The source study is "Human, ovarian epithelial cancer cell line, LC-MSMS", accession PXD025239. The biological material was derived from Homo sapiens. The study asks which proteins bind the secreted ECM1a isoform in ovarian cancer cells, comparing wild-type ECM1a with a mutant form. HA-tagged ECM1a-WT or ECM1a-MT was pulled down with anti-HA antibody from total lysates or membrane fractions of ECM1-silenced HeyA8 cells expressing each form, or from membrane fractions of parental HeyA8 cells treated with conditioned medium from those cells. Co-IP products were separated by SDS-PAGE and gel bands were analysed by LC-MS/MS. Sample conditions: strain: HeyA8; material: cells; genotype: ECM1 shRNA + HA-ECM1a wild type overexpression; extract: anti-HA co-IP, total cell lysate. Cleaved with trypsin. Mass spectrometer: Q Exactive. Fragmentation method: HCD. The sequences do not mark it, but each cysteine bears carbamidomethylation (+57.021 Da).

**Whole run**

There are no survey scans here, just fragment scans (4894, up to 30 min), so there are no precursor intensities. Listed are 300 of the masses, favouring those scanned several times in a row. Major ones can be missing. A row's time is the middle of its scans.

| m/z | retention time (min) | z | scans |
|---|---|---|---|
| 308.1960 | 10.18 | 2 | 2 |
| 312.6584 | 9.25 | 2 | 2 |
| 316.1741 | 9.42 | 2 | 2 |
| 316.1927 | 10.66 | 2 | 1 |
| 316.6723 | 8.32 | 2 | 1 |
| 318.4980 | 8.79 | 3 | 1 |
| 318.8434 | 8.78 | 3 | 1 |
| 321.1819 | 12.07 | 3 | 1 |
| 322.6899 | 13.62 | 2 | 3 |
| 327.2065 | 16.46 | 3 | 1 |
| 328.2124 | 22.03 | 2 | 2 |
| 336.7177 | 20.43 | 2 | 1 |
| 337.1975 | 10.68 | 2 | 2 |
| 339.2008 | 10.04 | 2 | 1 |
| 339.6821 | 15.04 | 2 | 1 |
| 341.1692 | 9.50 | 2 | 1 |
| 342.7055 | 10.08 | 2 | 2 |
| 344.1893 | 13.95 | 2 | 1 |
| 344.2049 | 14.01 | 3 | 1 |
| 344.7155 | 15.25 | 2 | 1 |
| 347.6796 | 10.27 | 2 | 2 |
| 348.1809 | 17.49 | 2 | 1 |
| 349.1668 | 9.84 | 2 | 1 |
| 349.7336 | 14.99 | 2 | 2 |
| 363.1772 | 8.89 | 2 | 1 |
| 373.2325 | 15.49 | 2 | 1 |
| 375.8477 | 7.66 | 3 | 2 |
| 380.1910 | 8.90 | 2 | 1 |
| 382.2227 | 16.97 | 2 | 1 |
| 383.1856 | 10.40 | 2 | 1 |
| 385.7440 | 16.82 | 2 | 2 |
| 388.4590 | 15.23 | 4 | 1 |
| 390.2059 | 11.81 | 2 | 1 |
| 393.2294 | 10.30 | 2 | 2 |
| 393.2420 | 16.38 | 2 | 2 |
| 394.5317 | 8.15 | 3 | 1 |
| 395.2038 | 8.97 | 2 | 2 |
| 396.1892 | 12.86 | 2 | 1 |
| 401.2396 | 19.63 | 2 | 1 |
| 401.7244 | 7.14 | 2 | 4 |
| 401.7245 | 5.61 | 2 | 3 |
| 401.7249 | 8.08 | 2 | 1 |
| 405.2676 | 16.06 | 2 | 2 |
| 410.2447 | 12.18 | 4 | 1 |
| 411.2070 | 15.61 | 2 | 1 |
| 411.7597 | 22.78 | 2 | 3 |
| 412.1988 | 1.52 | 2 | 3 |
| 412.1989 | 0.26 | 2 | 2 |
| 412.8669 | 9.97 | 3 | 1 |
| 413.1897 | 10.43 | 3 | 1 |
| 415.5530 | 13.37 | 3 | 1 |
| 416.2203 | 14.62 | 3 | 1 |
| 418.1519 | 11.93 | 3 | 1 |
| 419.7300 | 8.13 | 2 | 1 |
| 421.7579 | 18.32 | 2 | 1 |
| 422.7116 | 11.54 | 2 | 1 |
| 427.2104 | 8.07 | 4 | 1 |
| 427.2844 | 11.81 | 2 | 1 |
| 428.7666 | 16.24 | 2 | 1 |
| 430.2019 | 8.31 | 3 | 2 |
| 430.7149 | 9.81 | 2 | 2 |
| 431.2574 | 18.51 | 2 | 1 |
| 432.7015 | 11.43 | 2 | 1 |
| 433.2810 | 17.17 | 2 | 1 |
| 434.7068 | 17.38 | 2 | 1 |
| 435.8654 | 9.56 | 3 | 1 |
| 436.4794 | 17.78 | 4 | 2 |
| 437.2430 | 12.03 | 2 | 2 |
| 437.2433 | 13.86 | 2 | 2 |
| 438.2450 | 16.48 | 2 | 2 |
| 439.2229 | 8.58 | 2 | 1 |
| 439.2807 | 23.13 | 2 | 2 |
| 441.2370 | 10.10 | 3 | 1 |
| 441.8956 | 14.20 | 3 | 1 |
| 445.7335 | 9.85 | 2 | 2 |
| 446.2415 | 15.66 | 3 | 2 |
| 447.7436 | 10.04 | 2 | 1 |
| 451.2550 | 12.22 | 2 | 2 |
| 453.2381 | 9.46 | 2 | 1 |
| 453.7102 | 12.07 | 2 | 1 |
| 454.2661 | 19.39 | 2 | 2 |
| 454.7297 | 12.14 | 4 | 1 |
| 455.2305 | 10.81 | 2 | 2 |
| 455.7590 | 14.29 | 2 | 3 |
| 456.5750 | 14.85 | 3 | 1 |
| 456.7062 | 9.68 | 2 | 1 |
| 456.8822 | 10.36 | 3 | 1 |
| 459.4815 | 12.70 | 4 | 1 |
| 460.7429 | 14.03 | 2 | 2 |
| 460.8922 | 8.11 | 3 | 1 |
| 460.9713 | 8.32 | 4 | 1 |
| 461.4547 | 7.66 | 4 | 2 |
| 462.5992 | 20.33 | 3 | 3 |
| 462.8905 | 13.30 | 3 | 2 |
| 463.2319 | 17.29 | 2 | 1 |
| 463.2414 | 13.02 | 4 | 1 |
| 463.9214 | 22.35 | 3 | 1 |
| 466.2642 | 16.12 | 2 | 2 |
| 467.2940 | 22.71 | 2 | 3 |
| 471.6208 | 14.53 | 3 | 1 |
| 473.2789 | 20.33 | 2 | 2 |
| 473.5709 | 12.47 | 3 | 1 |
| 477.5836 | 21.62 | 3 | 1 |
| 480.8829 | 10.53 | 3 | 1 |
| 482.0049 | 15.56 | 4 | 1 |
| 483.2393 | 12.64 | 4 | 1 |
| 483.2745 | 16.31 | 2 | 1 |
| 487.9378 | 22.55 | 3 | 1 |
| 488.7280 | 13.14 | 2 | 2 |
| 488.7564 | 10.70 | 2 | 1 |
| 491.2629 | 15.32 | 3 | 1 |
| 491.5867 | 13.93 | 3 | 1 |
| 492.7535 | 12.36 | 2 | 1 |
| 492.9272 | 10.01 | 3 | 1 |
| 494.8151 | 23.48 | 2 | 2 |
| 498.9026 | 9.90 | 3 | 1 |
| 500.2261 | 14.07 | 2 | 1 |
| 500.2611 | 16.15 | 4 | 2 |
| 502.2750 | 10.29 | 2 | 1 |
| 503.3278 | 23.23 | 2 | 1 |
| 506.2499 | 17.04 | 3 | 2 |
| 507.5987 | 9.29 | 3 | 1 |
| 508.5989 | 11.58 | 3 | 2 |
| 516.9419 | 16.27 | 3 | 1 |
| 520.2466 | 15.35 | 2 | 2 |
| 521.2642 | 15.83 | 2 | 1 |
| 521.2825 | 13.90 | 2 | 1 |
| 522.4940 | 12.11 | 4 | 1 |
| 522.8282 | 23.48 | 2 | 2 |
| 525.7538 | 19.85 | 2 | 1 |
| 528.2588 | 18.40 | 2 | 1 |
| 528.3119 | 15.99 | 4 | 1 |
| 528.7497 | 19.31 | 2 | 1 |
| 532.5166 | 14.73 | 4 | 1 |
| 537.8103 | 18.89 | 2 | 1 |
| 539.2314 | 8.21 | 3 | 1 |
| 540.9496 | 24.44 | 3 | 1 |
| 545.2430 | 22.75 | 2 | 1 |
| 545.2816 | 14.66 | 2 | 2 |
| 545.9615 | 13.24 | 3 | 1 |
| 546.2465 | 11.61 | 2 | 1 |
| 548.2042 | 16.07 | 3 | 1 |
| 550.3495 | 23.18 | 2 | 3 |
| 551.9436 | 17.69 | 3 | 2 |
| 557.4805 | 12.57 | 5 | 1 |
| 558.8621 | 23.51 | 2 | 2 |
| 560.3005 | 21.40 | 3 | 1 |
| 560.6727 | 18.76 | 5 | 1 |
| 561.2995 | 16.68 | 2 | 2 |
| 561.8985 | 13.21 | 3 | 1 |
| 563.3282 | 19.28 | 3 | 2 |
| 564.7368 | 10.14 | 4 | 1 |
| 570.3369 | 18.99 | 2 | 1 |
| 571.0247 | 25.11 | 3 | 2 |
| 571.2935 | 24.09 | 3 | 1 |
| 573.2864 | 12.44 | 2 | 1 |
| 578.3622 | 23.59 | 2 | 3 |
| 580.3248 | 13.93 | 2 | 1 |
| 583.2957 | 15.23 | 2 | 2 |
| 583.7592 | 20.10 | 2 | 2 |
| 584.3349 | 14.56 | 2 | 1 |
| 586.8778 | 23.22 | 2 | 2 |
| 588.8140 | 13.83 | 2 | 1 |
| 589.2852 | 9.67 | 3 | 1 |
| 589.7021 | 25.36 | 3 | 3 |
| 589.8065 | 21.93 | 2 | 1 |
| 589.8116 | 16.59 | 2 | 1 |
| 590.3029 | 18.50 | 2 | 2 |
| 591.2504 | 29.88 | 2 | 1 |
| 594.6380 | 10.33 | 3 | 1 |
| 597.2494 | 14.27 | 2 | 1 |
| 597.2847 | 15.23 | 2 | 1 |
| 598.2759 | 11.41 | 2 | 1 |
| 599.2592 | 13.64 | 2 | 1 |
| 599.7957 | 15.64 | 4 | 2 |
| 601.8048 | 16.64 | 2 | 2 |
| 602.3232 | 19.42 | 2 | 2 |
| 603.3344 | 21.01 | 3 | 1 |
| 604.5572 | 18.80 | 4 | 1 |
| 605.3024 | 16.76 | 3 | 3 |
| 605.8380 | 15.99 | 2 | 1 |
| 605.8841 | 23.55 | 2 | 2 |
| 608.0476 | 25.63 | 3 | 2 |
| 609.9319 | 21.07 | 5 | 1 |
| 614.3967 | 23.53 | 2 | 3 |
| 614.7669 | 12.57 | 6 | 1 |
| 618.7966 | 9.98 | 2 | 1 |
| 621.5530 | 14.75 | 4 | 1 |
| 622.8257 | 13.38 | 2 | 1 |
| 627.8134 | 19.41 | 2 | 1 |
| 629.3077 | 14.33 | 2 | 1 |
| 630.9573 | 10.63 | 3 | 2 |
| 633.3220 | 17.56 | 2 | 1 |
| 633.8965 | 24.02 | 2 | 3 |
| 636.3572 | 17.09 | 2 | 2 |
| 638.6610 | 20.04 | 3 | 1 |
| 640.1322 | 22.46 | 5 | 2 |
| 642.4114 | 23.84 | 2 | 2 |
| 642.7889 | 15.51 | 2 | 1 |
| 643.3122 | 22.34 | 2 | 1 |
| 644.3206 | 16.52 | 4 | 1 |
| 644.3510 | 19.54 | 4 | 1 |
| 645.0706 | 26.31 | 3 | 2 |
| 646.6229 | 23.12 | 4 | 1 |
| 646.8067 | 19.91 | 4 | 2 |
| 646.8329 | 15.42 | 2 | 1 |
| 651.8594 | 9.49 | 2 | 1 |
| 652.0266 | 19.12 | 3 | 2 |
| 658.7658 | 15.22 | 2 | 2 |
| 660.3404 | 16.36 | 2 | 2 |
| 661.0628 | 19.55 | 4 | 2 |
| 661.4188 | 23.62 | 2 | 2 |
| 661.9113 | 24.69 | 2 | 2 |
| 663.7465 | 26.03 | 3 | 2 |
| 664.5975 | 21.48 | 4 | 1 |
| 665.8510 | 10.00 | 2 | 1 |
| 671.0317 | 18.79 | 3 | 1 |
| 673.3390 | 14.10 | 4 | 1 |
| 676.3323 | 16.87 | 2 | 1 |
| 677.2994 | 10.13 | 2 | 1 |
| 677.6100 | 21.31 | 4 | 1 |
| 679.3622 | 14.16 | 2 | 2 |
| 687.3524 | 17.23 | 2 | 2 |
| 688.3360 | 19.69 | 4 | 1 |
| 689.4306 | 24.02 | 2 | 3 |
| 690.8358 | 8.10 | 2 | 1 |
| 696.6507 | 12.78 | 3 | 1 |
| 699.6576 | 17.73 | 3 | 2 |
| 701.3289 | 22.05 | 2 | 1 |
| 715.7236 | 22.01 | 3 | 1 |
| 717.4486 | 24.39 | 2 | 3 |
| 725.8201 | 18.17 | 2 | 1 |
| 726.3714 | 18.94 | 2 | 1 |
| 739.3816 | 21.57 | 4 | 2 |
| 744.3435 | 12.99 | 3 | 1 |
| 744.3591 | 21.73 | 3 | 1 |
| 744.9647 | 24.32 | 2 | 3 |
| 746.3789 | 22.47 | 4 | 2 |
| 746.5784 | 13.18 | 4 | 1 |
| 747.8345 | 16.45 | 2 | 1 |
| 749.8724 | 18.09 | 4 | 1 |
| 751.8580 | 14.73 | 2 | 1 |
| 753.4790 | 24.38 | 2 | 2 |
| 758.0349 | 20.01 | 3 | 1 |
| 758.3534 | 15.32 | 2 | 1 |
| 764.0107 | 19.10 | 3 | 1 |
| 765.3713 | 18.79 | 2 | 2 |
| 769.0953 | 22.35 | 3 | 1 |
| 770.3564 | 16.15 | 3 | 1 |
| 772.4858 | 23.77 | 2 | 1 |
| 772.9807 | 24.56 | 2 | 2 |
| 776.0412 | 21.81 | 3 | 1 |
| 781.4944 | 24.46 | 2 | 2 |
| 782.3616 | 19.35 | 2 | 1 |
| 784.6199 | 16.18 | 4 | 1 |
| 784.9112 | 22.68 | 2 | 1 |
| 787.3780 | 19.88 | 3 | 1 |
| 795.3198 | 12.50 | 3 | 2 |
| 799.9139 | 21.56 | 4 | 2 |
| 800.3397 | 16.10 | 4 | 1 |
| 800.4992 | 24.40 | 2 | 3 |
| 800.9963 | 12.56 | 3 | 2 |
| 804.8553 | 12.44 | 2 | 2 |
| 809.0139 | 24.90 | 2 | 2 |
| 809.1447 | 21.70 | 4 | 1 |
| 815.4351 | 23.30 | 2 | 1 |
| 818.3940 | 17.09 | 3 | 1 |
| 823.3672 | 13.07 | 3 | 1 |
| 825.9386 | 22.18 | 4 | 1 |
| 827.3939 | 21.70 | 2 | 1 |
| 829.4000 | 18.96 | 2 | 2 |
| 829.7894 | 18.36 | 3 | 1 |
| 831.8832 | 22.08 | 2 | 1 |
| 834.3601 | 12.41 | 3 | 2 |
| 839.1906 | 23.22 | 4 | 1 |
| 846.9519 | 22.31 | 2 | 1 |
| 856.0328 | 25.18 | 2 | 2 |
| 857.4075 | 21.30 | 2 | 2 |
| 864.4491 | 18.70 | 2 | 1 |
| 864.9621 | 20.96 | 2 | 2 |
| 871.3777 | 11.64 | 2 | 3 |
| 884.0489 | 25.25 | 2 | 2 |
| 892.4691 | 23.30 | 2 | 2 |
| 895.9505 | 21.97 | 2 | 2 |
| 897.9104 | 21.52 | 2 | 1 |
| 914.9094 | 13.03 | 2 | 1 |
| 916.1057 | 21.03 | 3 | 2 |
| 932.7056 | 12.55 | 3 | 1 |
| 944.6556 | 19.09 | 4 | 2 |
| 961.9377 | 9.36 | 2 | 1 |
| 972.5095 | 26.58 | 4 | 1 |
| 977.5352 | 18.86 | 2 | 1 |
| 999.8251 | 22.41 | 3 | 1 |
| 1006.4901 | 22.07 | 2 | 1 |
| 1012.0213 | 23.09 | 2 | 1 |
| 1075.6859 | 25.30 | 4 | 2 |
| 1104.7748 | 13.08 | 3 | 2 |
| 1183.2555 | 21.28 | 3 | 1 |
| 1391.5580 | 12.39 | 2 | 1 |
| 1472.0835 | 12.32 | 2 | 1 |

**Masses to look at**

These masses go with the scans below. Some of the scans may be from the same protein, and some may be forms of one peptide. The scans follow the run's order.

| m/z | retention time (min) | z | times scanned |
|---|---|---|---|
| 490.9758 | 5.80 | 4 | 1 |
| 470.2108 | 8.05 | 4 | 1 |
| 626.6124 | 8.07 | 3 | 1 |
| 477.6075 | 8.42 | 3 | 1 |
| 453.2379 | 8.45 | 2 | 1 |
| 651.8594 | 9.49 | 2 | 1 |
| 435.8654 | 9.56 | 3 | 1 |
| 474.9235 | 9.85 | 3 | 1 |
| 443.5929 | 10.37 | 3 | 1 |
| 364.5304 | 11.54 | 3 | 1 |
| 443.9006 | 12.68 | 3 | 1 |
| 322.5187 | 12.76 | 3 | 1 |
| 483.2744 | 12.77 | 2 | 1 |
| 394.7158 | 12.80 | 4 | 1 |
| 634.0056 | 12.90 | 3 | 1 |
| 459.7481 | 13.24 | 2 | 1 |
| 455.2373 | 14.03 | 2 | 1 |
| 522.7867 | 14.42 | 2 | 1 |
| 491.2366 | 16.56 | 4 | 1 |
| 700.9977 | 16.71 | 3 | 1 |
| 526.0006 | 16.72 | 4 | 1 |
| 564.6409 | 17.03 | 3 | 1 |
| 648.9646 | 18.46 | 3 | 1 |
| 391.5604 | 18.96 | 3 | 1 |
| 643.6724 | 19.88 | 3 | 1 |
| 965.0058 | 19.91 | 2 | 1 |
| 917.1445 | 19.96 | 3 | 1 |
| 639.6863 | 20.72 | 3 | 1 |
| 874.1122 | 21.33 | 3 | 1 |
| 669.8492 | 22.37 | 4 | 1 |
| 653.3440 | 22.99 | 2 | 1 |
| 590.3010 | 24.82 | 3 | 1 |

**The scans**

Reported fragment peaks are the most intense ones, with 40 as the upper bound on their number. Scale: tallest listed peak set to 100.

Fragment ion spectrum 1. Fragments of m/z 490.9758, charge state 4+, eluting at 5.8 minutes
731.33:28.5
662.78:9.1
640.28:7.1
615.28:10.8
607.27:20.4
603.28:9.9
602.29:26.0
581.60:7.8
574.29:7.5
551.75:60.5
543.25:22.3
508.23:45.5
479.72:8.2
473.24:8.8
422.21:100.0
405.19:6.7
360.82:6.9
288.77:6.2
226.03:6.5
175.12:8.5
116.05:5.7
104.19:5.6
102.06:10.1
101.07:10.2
Peak annotations:
mz,ion
422.21,y8 2+
551.75,y11 2+
508.23,y10 2+
731.33,b6
602.29,b5
607.27,y12-NH3 2+
101.07,immonium Q
102.06,immonium E
473.24,b4
175.12,y1
479.72,y9 2+
574.29,a5
Assignment: TTRNEEQSGDGSRHSGSR - 0.90
Source protein: Filaggrin (FLG, P20930), a common contaminant

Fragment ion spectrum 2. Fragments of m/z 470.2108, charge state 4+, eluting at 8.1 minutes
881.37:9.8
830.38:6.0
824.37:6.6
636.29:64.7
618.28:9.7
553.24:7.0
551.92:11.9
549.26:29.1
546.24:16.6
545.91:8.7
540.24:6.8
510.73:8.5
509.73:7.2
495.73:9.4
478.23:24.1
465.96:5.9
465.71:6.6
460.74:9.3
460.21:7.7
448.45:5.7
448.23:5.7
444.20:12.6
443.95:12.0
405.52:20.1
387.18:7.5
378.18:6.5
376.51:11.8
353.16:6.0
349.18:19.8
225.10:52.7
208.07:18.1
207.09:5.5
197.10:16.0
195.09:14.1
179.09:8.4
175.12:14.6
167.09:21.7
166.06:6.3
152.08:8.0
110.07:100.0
Peak annotations:
mz,ion
110.07,immonium H
636.29,y6
225.10,b2
549.26,y5
478.23,y4
167.09,internal-HG-CO
349.18,y3
197.10,a2
175.12,y1
195.09,internal-HG
551.92,y15 3+
618.28,y6-H2O
460.21,y4-H2O
387.18,y7 2+
553.24,b10 2+
824.37,b7
465.71,prec-H2O 4+
378.18,y7-H2O 2+
830.38,y8
353.16,b3
465.96,prec-NH3 4+
448.45,y16 4+
207.09,b2-H2O
Assignment: SHQEDRASHGHSAESSR - 0.99
Source protein: Filaggrin (FLG, P20930), a common contaminant

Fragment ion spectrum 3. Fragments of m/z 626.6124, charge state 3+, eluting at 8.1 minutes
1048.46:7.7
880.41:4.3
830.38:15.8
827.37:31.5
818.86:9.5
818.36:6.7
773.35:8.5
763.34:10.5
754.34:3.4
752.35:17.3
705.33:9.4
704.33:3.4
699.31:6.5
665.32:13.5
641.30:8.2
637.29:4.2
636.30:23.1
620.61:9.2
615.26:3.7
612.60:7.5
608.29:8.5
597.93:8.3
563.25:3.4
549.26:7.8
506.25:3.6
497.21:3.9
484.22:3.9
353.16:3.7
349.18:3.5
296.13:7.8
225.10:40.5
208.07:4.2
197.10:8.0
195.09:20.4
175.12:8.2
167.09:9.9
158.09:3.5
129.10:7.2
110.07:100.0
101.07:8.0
Same neutral mass as scan 2, in a different charge state and at about the same time. The peaks in common include that scan's b2, b3, y1, y3, y5, y6 and y8.
Peak annotations:
mz,ion
110.07,immonium H
225.10,b2
827.37,y15 2+
636.30,y6
195.09,internal-HG
830.38,y8
763.34,y14 2+
167.09,internal-HG-CO
818.86,y15-NH3 2+
620.61,prec-H2O 3+
773.35,y7
175.12,y1
641.30,y12 2+
101.07,immonium Q
197.10,a2
296.13,internal-ASH
549.26,y5
1048.46,b9
818.36,y15-H2O 2+
484.22,y9 2+
353.16,b3
349.18,y3
158.09,y1-NH3
754.34,y14-H2O 2+
563.25,y11 2+
Assignment: SHQEDRASHGHSAESSR - 0.99
Source protein: Filaggrin (FLG, P20930), a common contaminant

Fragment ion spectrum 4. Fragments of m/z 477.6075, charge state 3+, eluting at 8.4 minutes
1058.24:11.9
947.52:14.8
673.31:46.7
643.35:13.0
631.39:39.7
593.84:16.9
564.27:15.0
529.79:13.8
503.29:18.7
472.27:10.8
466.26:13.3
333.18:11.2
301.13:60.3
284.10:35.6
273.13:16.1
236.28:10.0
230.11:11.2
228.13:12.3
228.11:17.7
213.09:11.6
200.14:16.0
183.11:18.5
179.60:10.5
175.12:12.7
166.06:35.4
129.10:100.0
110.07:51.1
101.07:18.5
Peak annotations:
mz,ion
631.39,y5
503.29,y4
101.07,immonium Q
947.52,y8
529.79,y9-NH3 2+
643.35,y11-NH3 2+
175.12,y1
Assignment: KQVQTSQKNTLR - 0.90
Source protein: Desmoplakin (DSP, P15924)

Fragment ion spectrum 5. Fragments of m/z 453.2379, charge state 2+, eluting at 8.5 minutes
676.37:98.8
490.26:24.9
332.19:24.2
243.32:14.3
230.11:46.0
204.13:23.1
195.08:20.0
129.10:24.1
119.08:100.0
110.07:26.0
Peak annotations:
mz,ion
676.37,y7
230.11,b2
490.26,y5
332.19,y3
129.10,y1-H2O
204.13,y2
Assignment: TQSVSAQGK - 0.99
Source protein: Filaggrin (FLG, P20930), a common contaminant

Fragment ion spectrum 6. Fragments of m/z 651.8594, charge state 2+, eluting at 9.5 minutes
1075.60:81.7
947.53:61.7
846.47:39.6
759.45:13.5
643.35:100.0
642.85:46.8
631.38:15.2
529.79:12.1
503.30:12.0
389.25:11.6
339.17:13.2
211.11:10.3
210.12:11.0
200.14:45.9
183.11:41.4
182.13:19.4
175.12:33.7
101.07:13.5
Compared with scan 4, this peptide measures about 128.10 Da lighter. Shared peaks include scan 4's y1, y4, y5 and y8.
Peak annotations:
mz,ion
643.35,prec-NH3 2+
1075.60,y9
947.53,y8
642.85,prec-H2O 2+
200.14,a2
846.47,y7
175.12,y1
631.38,y5
101.07,a1
759.45,y6
339.17,b3-NH3
529.79,y9-NH3 2+
503.30,y4
389.25,y3
210.12,b2-H2O
211.11,b2-NH3
Assignment: QVQTSQKNTLR - 0.99
Source protein: Desmoplakin (DSP, P15924)

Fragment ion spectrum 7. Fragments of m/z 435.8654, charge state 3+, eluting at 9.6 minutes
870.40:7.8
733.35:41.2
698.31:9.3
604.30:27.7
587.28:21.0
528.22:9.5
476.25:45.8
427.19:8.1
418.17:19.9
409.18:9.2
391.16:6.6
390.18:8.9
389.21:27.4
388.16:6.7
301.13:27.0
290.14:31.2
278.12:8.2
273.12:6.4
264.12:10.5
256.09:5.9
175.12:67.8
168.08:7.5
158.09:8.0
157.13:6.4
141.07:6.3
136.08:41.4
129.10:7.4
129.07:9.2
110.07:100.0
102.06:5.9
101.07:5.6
Peak annotations:
mz,ion
110.07,immonium H
175.12,y1
476.25,y4
136.08,immonium Y
733.35,y6
290.14,y2
604.30,y5
389.21,y3
301.13,internal-YH
587.28,y5-NH3
418.17,b4-H2O
278.12,b5-H2O 2+
427.19,y7-NH3 2+
158.09,a2
870.40,y7
168.08,b2-H2O
388.16,internal-SYH
273.12,b3
256.09,b3-NH3
102.06,immonium E
101.07,a1
Assignment: QGSYHEQSVDR - 0.95
Source protein: Filaggrin (FLG, P20930), a common contaminant

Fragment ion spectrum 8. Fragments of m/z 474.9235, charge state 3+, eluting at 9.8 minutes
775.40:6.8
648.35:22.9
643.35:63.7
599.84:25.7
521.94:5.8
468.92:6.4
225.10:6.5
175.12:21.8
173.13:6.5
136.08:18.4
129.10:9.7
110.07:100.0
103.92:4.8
Peak annotations:
mz,ion
110.07,immonium H
643.35,y13 2+
599.84,y12 2+
648.35,b6
175.12,y1
775.40,y8
225.10,b2
468.92,prec-H2O 3+
Assignment: HSGIPRGQASSAVR - 0.90
Source protein: Filaggrin (FLG, P20930), a common contaminant

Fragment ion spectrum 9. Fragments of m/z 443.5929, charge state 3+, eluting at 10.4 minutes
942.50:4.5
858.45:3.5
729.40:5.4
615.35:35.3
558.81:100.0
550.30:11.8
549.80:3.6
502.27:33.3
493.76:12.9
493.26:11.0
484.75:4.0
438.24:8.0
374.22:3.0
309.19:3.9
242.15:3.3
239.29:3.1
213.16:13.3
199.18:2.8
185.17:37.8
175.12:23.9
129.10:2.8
Peak annotations:
mz,ion
558.81,y9 2+
185.17,a2
615.35,y10 2+
502.27,y8 2+
175.12,y1
213.16,b2
493.76,y8-NH3 2+
550.30,y9-NH3 2+
493.26,y8-H2O 2+
438.24,y7 2+
729.40,y6-NH3
309.19,y5 2+
549.80,y9-H2O 2+
858.45,y7-NH3
242.15,internal-LQ
Assignment: VLLQEEGTRKR - 0.99
Source protein: Desmoplakin (DSP, P15924)

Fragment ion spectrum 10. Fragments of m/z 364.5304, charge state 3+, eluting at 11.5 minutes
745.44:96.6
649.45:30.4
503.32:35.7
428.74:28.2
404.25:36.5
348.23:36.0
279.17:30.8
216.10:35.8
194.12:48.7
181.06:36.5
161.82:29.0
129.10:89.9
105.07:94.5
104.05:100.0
Peak annotations:
mz,ion
104.05,immonium M
745.44,y6
129.10,y1-H2O
194.12,y3-NH3 2+
404.25,y3
216.10,internal-SQ
503.32,y4
428.74,y7-NH3 2+
Assignment: MSQLEVKEK - 0.90
Source protein: Desmoplakin (DSP, P15924)

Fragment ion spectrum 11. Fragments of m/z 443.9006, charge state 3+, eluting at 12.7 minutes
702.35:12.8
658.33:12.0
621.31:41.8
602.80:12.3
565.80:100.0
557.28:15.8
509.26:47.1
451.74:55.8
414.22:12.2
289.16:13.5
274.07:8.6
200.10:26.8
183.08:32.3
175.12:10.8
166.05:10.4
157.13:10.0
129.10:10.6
Peak annotations:
mz,ion
565.80,y9 2+
451.74,y7 2+
509.26,y8 2+
621.31,y10-NH3 2+
183.08,b2-NH3
200.10,b2
557.28,y4-NH3
289.16,y2
658.33,y5-NH3
175.12,y1
Assignment: AQIDNLTRENR - 0.99
Source protein: Desmoplakin (DSP, P15924)

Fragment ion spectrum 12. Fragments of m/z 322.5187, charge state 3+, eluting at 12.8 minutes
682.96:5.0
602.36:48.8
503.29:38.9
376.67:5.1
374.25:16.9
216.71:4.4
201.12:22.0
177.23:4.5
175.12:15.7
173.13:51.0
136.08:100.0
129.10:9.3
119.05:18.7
Peak annotations:
mz,ion
136.08,immonium Y
173.13,internal-SL-CO
602.36,y5
503.29,y4
201.12,internal-SL
374.25,y3
175.12,y1
Assignment: YSLVEAKR - 0.99
Source protein: Desmoplakin (DSP, P15924)

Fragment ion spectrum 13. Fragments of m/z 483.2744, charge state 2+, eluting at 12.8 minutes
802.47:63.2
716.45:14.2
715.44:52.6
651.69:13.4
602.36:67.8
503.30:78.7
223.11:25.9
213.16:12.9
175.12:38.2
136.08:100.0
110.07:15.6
Same neutral mass as scan 12, at another charge and at about the same time. Recurring here: that scan's y1, y4 and y5.
Peak annotations:
mz,ion
136.08,immonium Y
503.30,y4
602.36,y5
802.47,y7
715.44,y6
175.12,y1
223.11,a2
213.16,internal-LV
Assignment: YSLVEAKR - 0.99
Source protein: Desmoplakin (DSP, P15924)

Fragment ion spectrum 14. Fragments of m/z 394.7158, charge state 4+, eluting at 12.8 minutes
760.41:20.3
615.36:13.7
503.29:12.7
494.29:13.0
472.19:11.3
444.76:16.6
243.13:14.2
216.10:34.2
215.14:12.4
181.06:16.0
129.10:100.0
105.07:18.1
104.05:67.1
Peak annotations:
mz,ion
129.10,y1-H2O
104.05,immonium M
216.10,internal-SQ
760.41,y6
444.76,y7 2+
243.13,internal-LE
615.36,y10 2+
494.29,y8 2+
503.29,y4
215.14,internal-LE-CO
Assignment: MSQLEVKEKELNK - 0.90
Source protein: Desmoplakin (DSP, P15924)

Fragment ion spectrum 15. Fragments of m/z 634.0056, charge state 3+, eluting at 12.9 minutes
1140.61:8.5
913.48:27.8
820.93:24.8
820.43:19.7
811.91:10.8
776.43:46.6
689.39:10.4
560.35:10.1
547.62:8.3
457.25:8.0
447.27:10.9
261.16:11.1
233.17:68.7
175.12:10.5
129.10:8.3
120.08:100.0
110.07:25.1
Peak annotations:
mz,ion
120.08,immonium F
233.17,a2
776.43,y7
913.48,y8
110.07,immonium H
820.93,y14 2+ M+1
820.43,y14 2+
261.16,b2
447.27,y4
811.91,y14-NH3 2+
175.12,y1
689.39,y6
560.35,y5
1140.61,y10
457.25,y8 2+
Assignment: FLNEQKNLHSEISGKR - 0.99
Source protein: Desmoplakin (DSP, P15924)

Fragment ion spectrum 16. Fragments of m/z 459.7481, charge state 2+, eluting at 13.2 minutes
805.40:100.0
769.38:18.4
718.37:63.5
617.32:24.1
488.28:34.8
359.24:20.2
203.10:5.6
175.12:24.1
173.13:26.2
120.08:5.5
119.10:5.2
Peak annotations:
mz,ion
805.40,y7
718.37,y6
488.28,y4
173.13,a2
617.32,y5
175.12,y1
359.24,y3
Assignment: ISTEEAIR - 0.99
Source protein: Desmoplakin (DSP, P15924)

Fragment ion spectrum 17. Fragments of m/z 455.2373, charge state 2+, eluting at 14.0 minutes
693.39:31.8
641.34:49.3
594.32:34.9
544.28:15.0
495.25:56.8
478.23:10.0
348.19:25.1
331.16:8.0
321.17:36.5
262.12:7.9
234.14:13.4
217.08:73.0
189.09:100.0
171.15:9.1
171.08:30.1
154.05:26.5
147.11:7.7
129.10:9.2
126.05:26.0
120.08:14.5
Peak annotations:
mz,ion
189.09,a2
217.08,b2
495.25,y4
594.32,y5
693.39,y6
348.19,y3
120.08,immonium F
234.14,y2
478.23,y4-NH3
129.10,y1-H2O
331.16,y3-NH3
262.12,internal-FN
147.11,y1
Assignment: SEVVFNSK - 0.99
Source protein: Galectin-7 (LGALS7, P47929)

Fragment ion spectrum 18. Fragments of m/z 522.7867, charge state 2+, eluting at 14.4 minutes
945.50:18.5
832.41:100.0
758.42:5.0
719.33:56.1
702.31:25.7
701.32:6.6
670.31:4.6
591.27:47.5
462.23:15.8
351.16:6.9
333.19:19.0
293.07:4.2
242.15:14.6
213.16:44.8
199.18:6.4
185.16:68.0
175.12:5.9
Peak annotations:
mz,ion
832.41,y7
185.16,a2
719.33,y6
591.27,y5
213.16,b2
702.31,y6-NH3
333.19,y3
945.50,y8
462.23,y4
242.15,internal-LQ
351.16,y6-H2O 2+
701.32,y6-H2O
175.12,y1
Assignment: VLLQEEGTR - 0.99
Source protein: Desmoplakin (DSP, P15924)

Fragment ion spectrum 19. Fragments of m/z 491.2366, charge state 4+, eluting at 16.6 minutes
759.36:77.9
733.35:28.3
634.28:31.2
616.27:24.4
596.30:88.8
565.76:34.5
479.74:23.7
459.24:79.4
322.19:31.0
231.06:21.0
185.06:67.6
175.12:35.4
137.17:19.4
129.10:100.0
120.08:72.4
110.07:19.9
Peak annotations:
mz,ion
596.30,y4
459.24,y3
759.36,y5
120.08,immonium F
175.12,y1
565.76,y9 2+
634.28,b6
322.19,y2
733.35,b7
616.27,b6-H2O
479.74,y7 2+
231.06,b2
110.07,immonium H
Assignment: DDGFKAVVGDAQYHHFR - 0.99
Source protein: Galectin-7 (LGALS7, P47929)

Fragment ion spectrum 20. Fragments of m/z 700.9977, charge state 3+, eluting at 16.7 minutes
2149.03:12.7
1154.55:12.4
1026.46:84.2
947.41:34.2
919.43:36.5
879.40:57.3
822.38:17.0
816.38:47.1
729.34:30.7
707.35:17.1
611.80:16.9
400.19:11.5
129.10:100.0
Peak annotations:
mz,ion
1026.46,y9
879.40,y8
816.38,b7
919.43,a8
947.41,b8
729.34,b6
707.35,y6
822.38,y7
611.80,b10 2+
1154.55,y10
400.19,b3
Assignment: RQDSLESMKFGDSNTVMR - 0.90
Source protein: Desmoplakin (DSP, P15924)

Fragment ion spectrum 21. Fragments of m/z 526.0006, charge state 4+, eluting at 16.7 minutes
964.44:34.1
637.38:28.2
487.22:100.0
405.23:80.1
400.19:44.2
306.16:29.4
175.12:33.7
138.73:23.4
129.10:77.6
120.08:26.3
Peak annotations:
mz,ion
487.22,b4
405.23,y3
400.19,b3
175.12,y1
306.16,y2
120.08,immonium F
Assignment: RQDSLESMKFGDSNTVMR - 0.90
Source protein: Desmoplakin (DSP, P15924)

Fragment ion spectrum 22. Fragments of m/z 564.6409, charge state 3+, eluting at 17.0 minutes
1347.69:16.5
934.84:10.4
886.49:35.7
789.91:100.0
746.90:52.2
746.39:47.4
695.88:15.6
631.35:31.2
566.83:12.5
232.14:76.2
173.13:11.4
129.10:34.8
Peak annotations:
mz,ion
789.91,y14 2+
232.14,y2
746.90,y13 2+ M+1
746.39,y13 2+
631.35,y11 2+
695.88,y12 2+
566.83,y10 2+
173.13,a2
Assignment: ISTEEAIRKGFIDGR - 0.90
Source protein: Desmoplakin (DSP, P15924)

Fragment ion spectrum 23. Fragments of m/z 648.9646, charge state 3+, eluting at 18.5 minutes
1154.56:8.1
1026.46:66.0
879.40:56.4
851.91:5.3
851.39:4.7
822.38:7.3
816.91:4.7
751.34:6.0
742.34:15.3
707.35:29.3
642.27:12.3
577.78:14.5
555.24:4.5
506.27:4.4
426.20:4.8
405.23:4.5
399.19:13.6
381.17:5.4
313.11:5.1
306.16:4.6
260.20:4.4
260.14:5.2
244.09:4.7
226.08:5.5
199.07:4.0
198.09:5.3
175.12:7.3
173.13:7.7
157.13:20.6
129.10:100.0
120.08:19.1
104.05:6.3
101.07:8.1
Compared with scan 20, this peptide measures about 156.10 Da lighter. Recurring here: that scan's y6, y7, y8, y9 and y10. Shifted by that mass: scan 20's b3 to 244.09 (b2 here).
Peak annotations:
mz,ion
1026.46,y9
879.40,y8
707.35,y6
120.08,immonium F
742.34,y13-H2O 2+
577.78,y10 2+
642.27,b6-H2O
1154.56,y10
101.07,a1
175.12,y1
822.38,y7
104.05,immonium M
751.34,y13 2+
226.08,b2-H2O
260.14,internal-MK
313.11,b3-H2O
426.20,b4-H2O
244.09,b2
851.39,y15 2+
306.16,y2
555.24,b5-H2O
405.23,y3
506.27,y4
Assignment: QDSLESMKFGDSNTVMR - 0.99
Source protein: Desmoplakin (DSP, P15924)

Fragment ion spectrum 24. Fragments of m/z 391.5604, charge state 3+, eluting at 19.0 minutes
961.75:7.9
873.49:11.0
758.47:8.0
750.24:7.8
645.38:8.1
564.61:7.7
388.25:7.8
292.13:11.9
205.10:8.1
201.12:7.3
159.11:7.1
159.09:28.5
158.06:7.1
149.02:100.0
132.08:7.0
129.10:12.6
Peak annotations:
mz,ion
159.09,immonium W
129.10,y1-H2O
873.49,y7
645.38,y5
758.47,y6
388.25,y3
Assignment: LWDLEKQIK - 0.99
Source protein: Desmoplakin (DSP, P15924)

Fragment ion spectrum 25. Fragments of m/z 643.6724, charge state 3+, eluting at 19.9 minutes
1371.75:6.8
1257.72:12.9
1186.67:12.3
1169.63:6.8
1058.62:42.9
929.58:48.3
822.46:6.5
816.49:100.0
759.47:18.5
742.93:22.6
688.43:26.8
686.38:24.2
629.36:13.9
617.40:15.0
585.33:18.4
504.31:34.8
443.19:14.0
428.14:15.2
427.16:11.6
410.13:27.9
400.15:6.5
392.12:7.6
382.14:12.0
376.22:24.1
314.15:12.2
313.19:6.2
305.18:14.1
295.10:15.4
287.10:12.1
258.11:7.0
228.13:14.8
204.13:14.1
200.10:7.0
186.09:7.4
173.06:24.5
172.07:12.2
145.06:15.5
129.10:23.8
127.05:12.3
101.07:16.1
Peak annotations:
mz,ion
816.49,y9
929.58,y10
1058.62,y11
504.31,y5
688.43,y7
173.06,b2
686.38,y14 2+
376.22,y4
129.10,y1-H2O
742.93,y15 2+
759.47,y8
585.33,y12-NH3 2+
101.07,immonium Q
145.06,a2
428.14,b5-NH3
617.40,y6
228.13,internal-IN
305.18,y3
204.13,y2
443.19,internal-NAQE
629.36,y13 2+
1257.72,y13
1186.67,y12
172.07,internal-GN
314.15,internal-NAQ
287.10,b3
427.16,b5-H2O
186.09,internal-NA
200.10,internal-AQ
258.11,internal-QE
1371.75,y14
1169.63,y12-NH3
313.19,internal-LGAA
Assignment: DGNGTINAQELGAALKATGK - 0.99
Source protein: Calmodulin-like protein 5 (CALML5, Q9NZT1), a common contaminant

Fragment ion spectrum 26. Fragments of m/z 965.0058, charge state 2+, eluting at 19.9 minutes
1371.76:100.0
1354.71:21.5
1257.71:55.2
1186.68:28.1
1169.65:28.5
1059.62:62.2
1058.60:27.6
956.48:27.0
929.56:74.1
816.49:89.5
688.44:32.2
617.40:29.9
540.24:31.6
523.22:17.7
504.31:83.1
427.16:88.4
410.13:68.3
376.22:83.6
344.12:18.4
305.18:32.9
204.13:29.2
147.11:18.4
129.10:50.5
The same neutral mass as scan 25, at another charge and at about the same time. The peaks in common include that scan's y4, y5, y6, y7, y9, y12, y13 and y14.
Peak annotations:
mz,ion
1371.76,y14
816.49,y9
427.16,b5-H2O
376.22,y4
504.31,y5
1257.71,y13
129.10,y1-H2O
305.18,y3
688.44,y7
540.24,b6-H2O
617.40,y6
204.13,y2
1169.65,y12-NH3
1186.68,y12
956.48,prec-NH3 2+
147.11,y1
344.12,b4
Assignment: DGNGTINAQELGAALKATGK - 0.99
Source protein: Calmodulin-like protein 5 (CALML5, Q9NZT1), a common contaminant

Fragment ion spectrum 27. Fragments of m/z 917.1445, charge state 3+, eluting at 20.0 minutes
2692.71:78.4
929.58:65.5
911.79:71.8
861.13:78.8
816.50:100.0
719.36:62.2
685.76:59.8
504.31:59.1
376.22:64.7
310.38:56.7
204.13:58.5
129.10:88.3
Peak annotations:
mz,ion
816.50,y9
129.10,y1-H2O
929.58,y10
376.22,y4
719.36,b7
504.31,y5
204.13,y2
Assignment: KAFSAVDTDGNGTINAQELGAALKATGK isolated at M+1 - 0.60
Source protein: Calmodulin-like protein 5 (CALML5, Q9NZT1), a common contaminant, if the peptide is right

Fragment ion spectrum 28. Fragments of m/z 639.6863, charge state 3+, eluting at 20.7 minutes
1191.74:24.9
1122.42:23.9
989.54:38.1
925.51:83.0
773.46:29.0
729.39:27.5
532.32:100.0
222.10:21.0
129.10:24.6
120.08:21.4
Peak annotations:
mz,ion
532.32,y4
989.54,y8
773.46,y6
120.08,immonium F
Assignment: GKKSVEEVASEIQPFLR - 0.60
Source protein: Desmoplakin (DSP, P15924), if the peptide is right

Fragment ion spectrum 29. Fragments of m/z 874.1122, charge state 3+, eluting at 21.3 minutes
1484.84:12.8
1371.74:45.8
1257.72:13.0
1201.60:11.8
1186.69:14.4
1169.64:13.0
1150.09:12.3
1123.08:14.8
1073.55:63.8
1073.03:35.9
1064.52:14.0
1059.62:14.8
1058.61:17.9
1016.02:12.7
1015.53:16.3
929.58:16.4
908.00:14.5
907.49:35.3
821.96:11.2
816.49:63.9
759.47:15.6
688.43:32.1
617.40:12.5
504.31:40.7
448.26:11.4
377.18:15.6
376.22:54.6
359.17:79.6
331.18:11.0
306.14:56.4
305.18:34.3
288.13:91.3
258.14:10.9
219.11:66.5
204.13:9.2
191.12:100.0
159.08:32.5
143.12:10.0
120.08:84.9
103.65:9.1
Against scan 26, this peptide measures about 691.32 Da heavier. The peaks in common include that scan's y4, y5, y6, y7, y9, y12, y13 and y14.
Peak annotations:
mz,ion
191.12,a2
288.13,b3-H2O
120.08,immonium F
359.17,b4-H2O
219.11,b2
816.49,y9
306.14,b3
376.22,y4
1371.74,y14
504.31,y5
1073.03,y22 2+
907.49,y19 2+
305.18,y3
159.08,internal-SA
688.43,y7
1058.61,y11
929.58,y10
1015.53,y21 2+
759.47,y8
377.18,b4
1186.69,y12
1064.52,y22-NH3 2+
1257.72,y13
1169.64,y12-NH3
1484.84,y15
617.40,y6
1201.60,y25 2+
821.96,y17 2+
258.14,internal-SAV
204.13,y2
Assignment: AFSAVDTDGNGTINAQELGAALKATGK - 0.99
Source protein: Calmodulin-like protein 5 (CALML5, Q9NZT1), a common contaminant

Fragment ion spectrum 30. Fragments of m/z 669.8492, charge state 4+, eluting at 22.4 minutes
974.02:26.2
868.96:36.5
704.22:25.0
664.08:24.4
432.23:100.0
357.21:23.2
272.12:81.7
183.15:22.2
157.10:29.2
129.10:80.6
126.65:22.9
Peak annotations:
mz,ion
432.23,y4
272.12,b3
129.10,a2
868.96,y17 2+
157.10,b2
974.02,y19 2+
Assignment: GVDIVMDPLGGSDTAKGYNLLKPMGK - 0.60
Source protein: Synaptic vesicle membrane protein VAT-1 homolog (VAT1, Q99536), if the peptide is right

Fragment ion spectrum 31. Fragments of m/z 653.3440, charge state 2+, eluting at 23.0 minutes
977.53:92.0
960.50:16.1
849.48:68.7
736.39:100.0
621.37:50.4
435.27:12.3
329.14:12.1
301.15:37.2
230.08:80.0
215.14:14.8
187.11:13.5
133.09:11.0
Peak annotations:
mz,ion
736.39,y6
977.53,y8
230.08,b3
849.48,y7
621.37,y5
301.15,a4
960.50,y8-NH3
187.11,internal-SV
435.27,y3
329.14,b4
Assignment: GGDVQLDSVRIF - 0.99
Source protein: Galectin-7 (LGALS7, P47929)

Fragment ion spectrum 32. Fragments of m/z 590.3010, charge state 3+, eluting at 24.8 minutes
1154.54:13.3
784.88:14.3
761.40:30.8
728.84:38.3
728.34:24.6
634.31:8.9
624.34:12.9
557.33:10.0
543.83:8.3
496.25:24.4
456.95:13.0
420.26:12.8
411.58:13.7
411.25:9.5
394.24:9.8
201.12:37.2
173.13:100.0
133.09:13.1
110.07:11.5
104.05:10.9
Peak annotations:
mz,ion
173.13,a2
728.84,y12 2+ M+1
201.12,b2
761.40,y6
728.34,y12 2+
496.25,y4
784.88,y13 2+
1154.54,y9
624.34,y5
110.07,immonium H
104.05,immonium M
634.31,y10 2+
Assignment: SIIGMIDMFHKYTGR - 0.99
Source protein: Protein S100-A7A (S100A7A, Q86SG5)

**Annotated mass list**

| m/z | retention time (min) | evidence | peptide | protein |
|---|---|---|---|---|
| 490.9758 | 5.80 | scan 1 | TTRNEEQSGDGSRHSGSR | FLG, a contaminant |
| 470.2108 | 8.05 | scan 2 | SHQEDRASHGHSAESSR | FLG, a contaminant |
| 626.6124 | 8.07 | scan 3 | SHQEDRASHGHSAESSR | FLG, a contaminant |
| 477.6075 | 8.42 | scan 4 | KQVQTSQKNTLR | DSP |
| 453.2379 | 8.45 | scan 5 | TQSVSAQGK | FLG, a contaminant |
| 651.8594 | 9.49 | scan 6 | QVQTSQKNTLR | DSP |
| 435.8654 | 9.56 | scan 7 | QGSYHEQSVDR | FLG, a contaminant |
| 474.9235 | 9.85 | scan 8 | HSGIPRGQASSAVR | FLG, a contaminant |
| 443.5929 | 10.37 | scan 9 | VLLQEEGTRKR | DSP |
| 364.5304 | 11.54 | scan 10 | MSQLEVKEK | DSP |
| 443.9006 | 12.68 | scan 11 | AQIDNLTRENR | DSP |
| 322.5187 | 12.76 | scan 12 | YSLVEAKR | DSP |
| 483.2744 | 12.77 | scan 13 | YSLVEAKR | DSP |
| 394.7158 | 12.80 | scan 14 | MSQLEVKEKELNK | DSP |
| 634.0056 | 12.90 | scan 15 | FLNEQKNLHSEISGKR | DSP |
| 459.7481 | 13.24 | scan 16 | ISTEEAIR | DSP |
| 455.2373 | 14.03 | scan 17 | SEVVFNSK | LGALS7 |
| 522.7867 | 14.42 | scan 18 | VLLQEEGTR | DSP |
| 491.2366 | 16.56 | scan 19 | DDGFKAVVGDAQYHHFR | LGALS7 |
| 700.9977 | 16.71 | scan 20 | RQDSLESMKFGDSNTVMR | DSP |
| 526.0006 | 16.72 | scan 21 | RQDSLESMKFGDSNTVMR | DSP |
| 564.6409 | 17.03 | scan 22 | ISTEEAIRKGFIDGR | DSP |
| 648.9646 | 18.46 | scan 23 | QDSLESMKFGDSNTVMR | DSP |
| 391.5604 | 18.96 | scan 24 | LWDLEKQIK | DSP |
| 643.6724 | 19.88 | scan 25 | DGNGTINAQELGAALKATGK | CALML5, a contaminant |
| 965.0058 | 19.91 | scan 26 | DGNGTINAQELGAALKATGK | CALML5, a contaminant |
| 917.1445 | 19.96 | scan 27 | KAFSAVDTDGNGTINAQELGAALKATGK isolated at M+1 (uncertain) | CALML5, a contaminant, if the peptide is right |
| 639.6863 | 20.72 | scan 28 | GKKSVEEVASEIQPFLR (uncertain) | DSP, if the peptide is right |
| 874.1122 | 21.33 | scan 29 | AFSAVDTDGNGTINAQELGAALKATGK | CALML5, a contaminant |
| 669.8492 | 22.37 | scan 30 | GVDIVMDPLGGSDTAKGYNLLKPMGK (uncertain) | VAT1, if the peptide is right |
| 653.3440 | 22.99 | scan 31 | GGDVQLDSVRIF | LGALS7 |
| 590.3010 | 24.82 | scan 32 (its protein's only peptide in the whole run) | SIIGMIDMFHKYTGR | S100A7A (rests on one peptide) |

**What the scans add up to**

- Scans 1, 2, 3, 5, 7 and 8: 5 peptides of Filaggrin (FLG, P20930), a common contaminant. These scans cover residues 1501-1511, 1635-1651, 2056-2064, 2840-2857 and 3315-3328 of its 4061 residues.
- Scans 4, 6, 9, 10, 11, 12, 13, 14, 15, 16, 18, 20, 21, 22, 23 and 24: 14 peptides of Desmoplakin (DSP, P15924). These scans cover residues 316-328, 878-886, 908-941, 1176-1186, 1393-1403, 2029-2036, 2451-2462 and 2745-2759 of its 2871 residues. Scan 28 may belong here too.
- Scans 17, 19 and 31: 3 peptides of Galectin-7 (LGALS7, P47929). These scans cover residues 58-65, 95-111 and 125-136 of its 136 residues.
- Scans 25, 26 and 29: 2 peptides of Calmodulin-like protein 5 (CALML5, Q9NZT1), a common contaminant. These scans cover residues 16-42 of its 146 residues. Scan 27 may belong here too.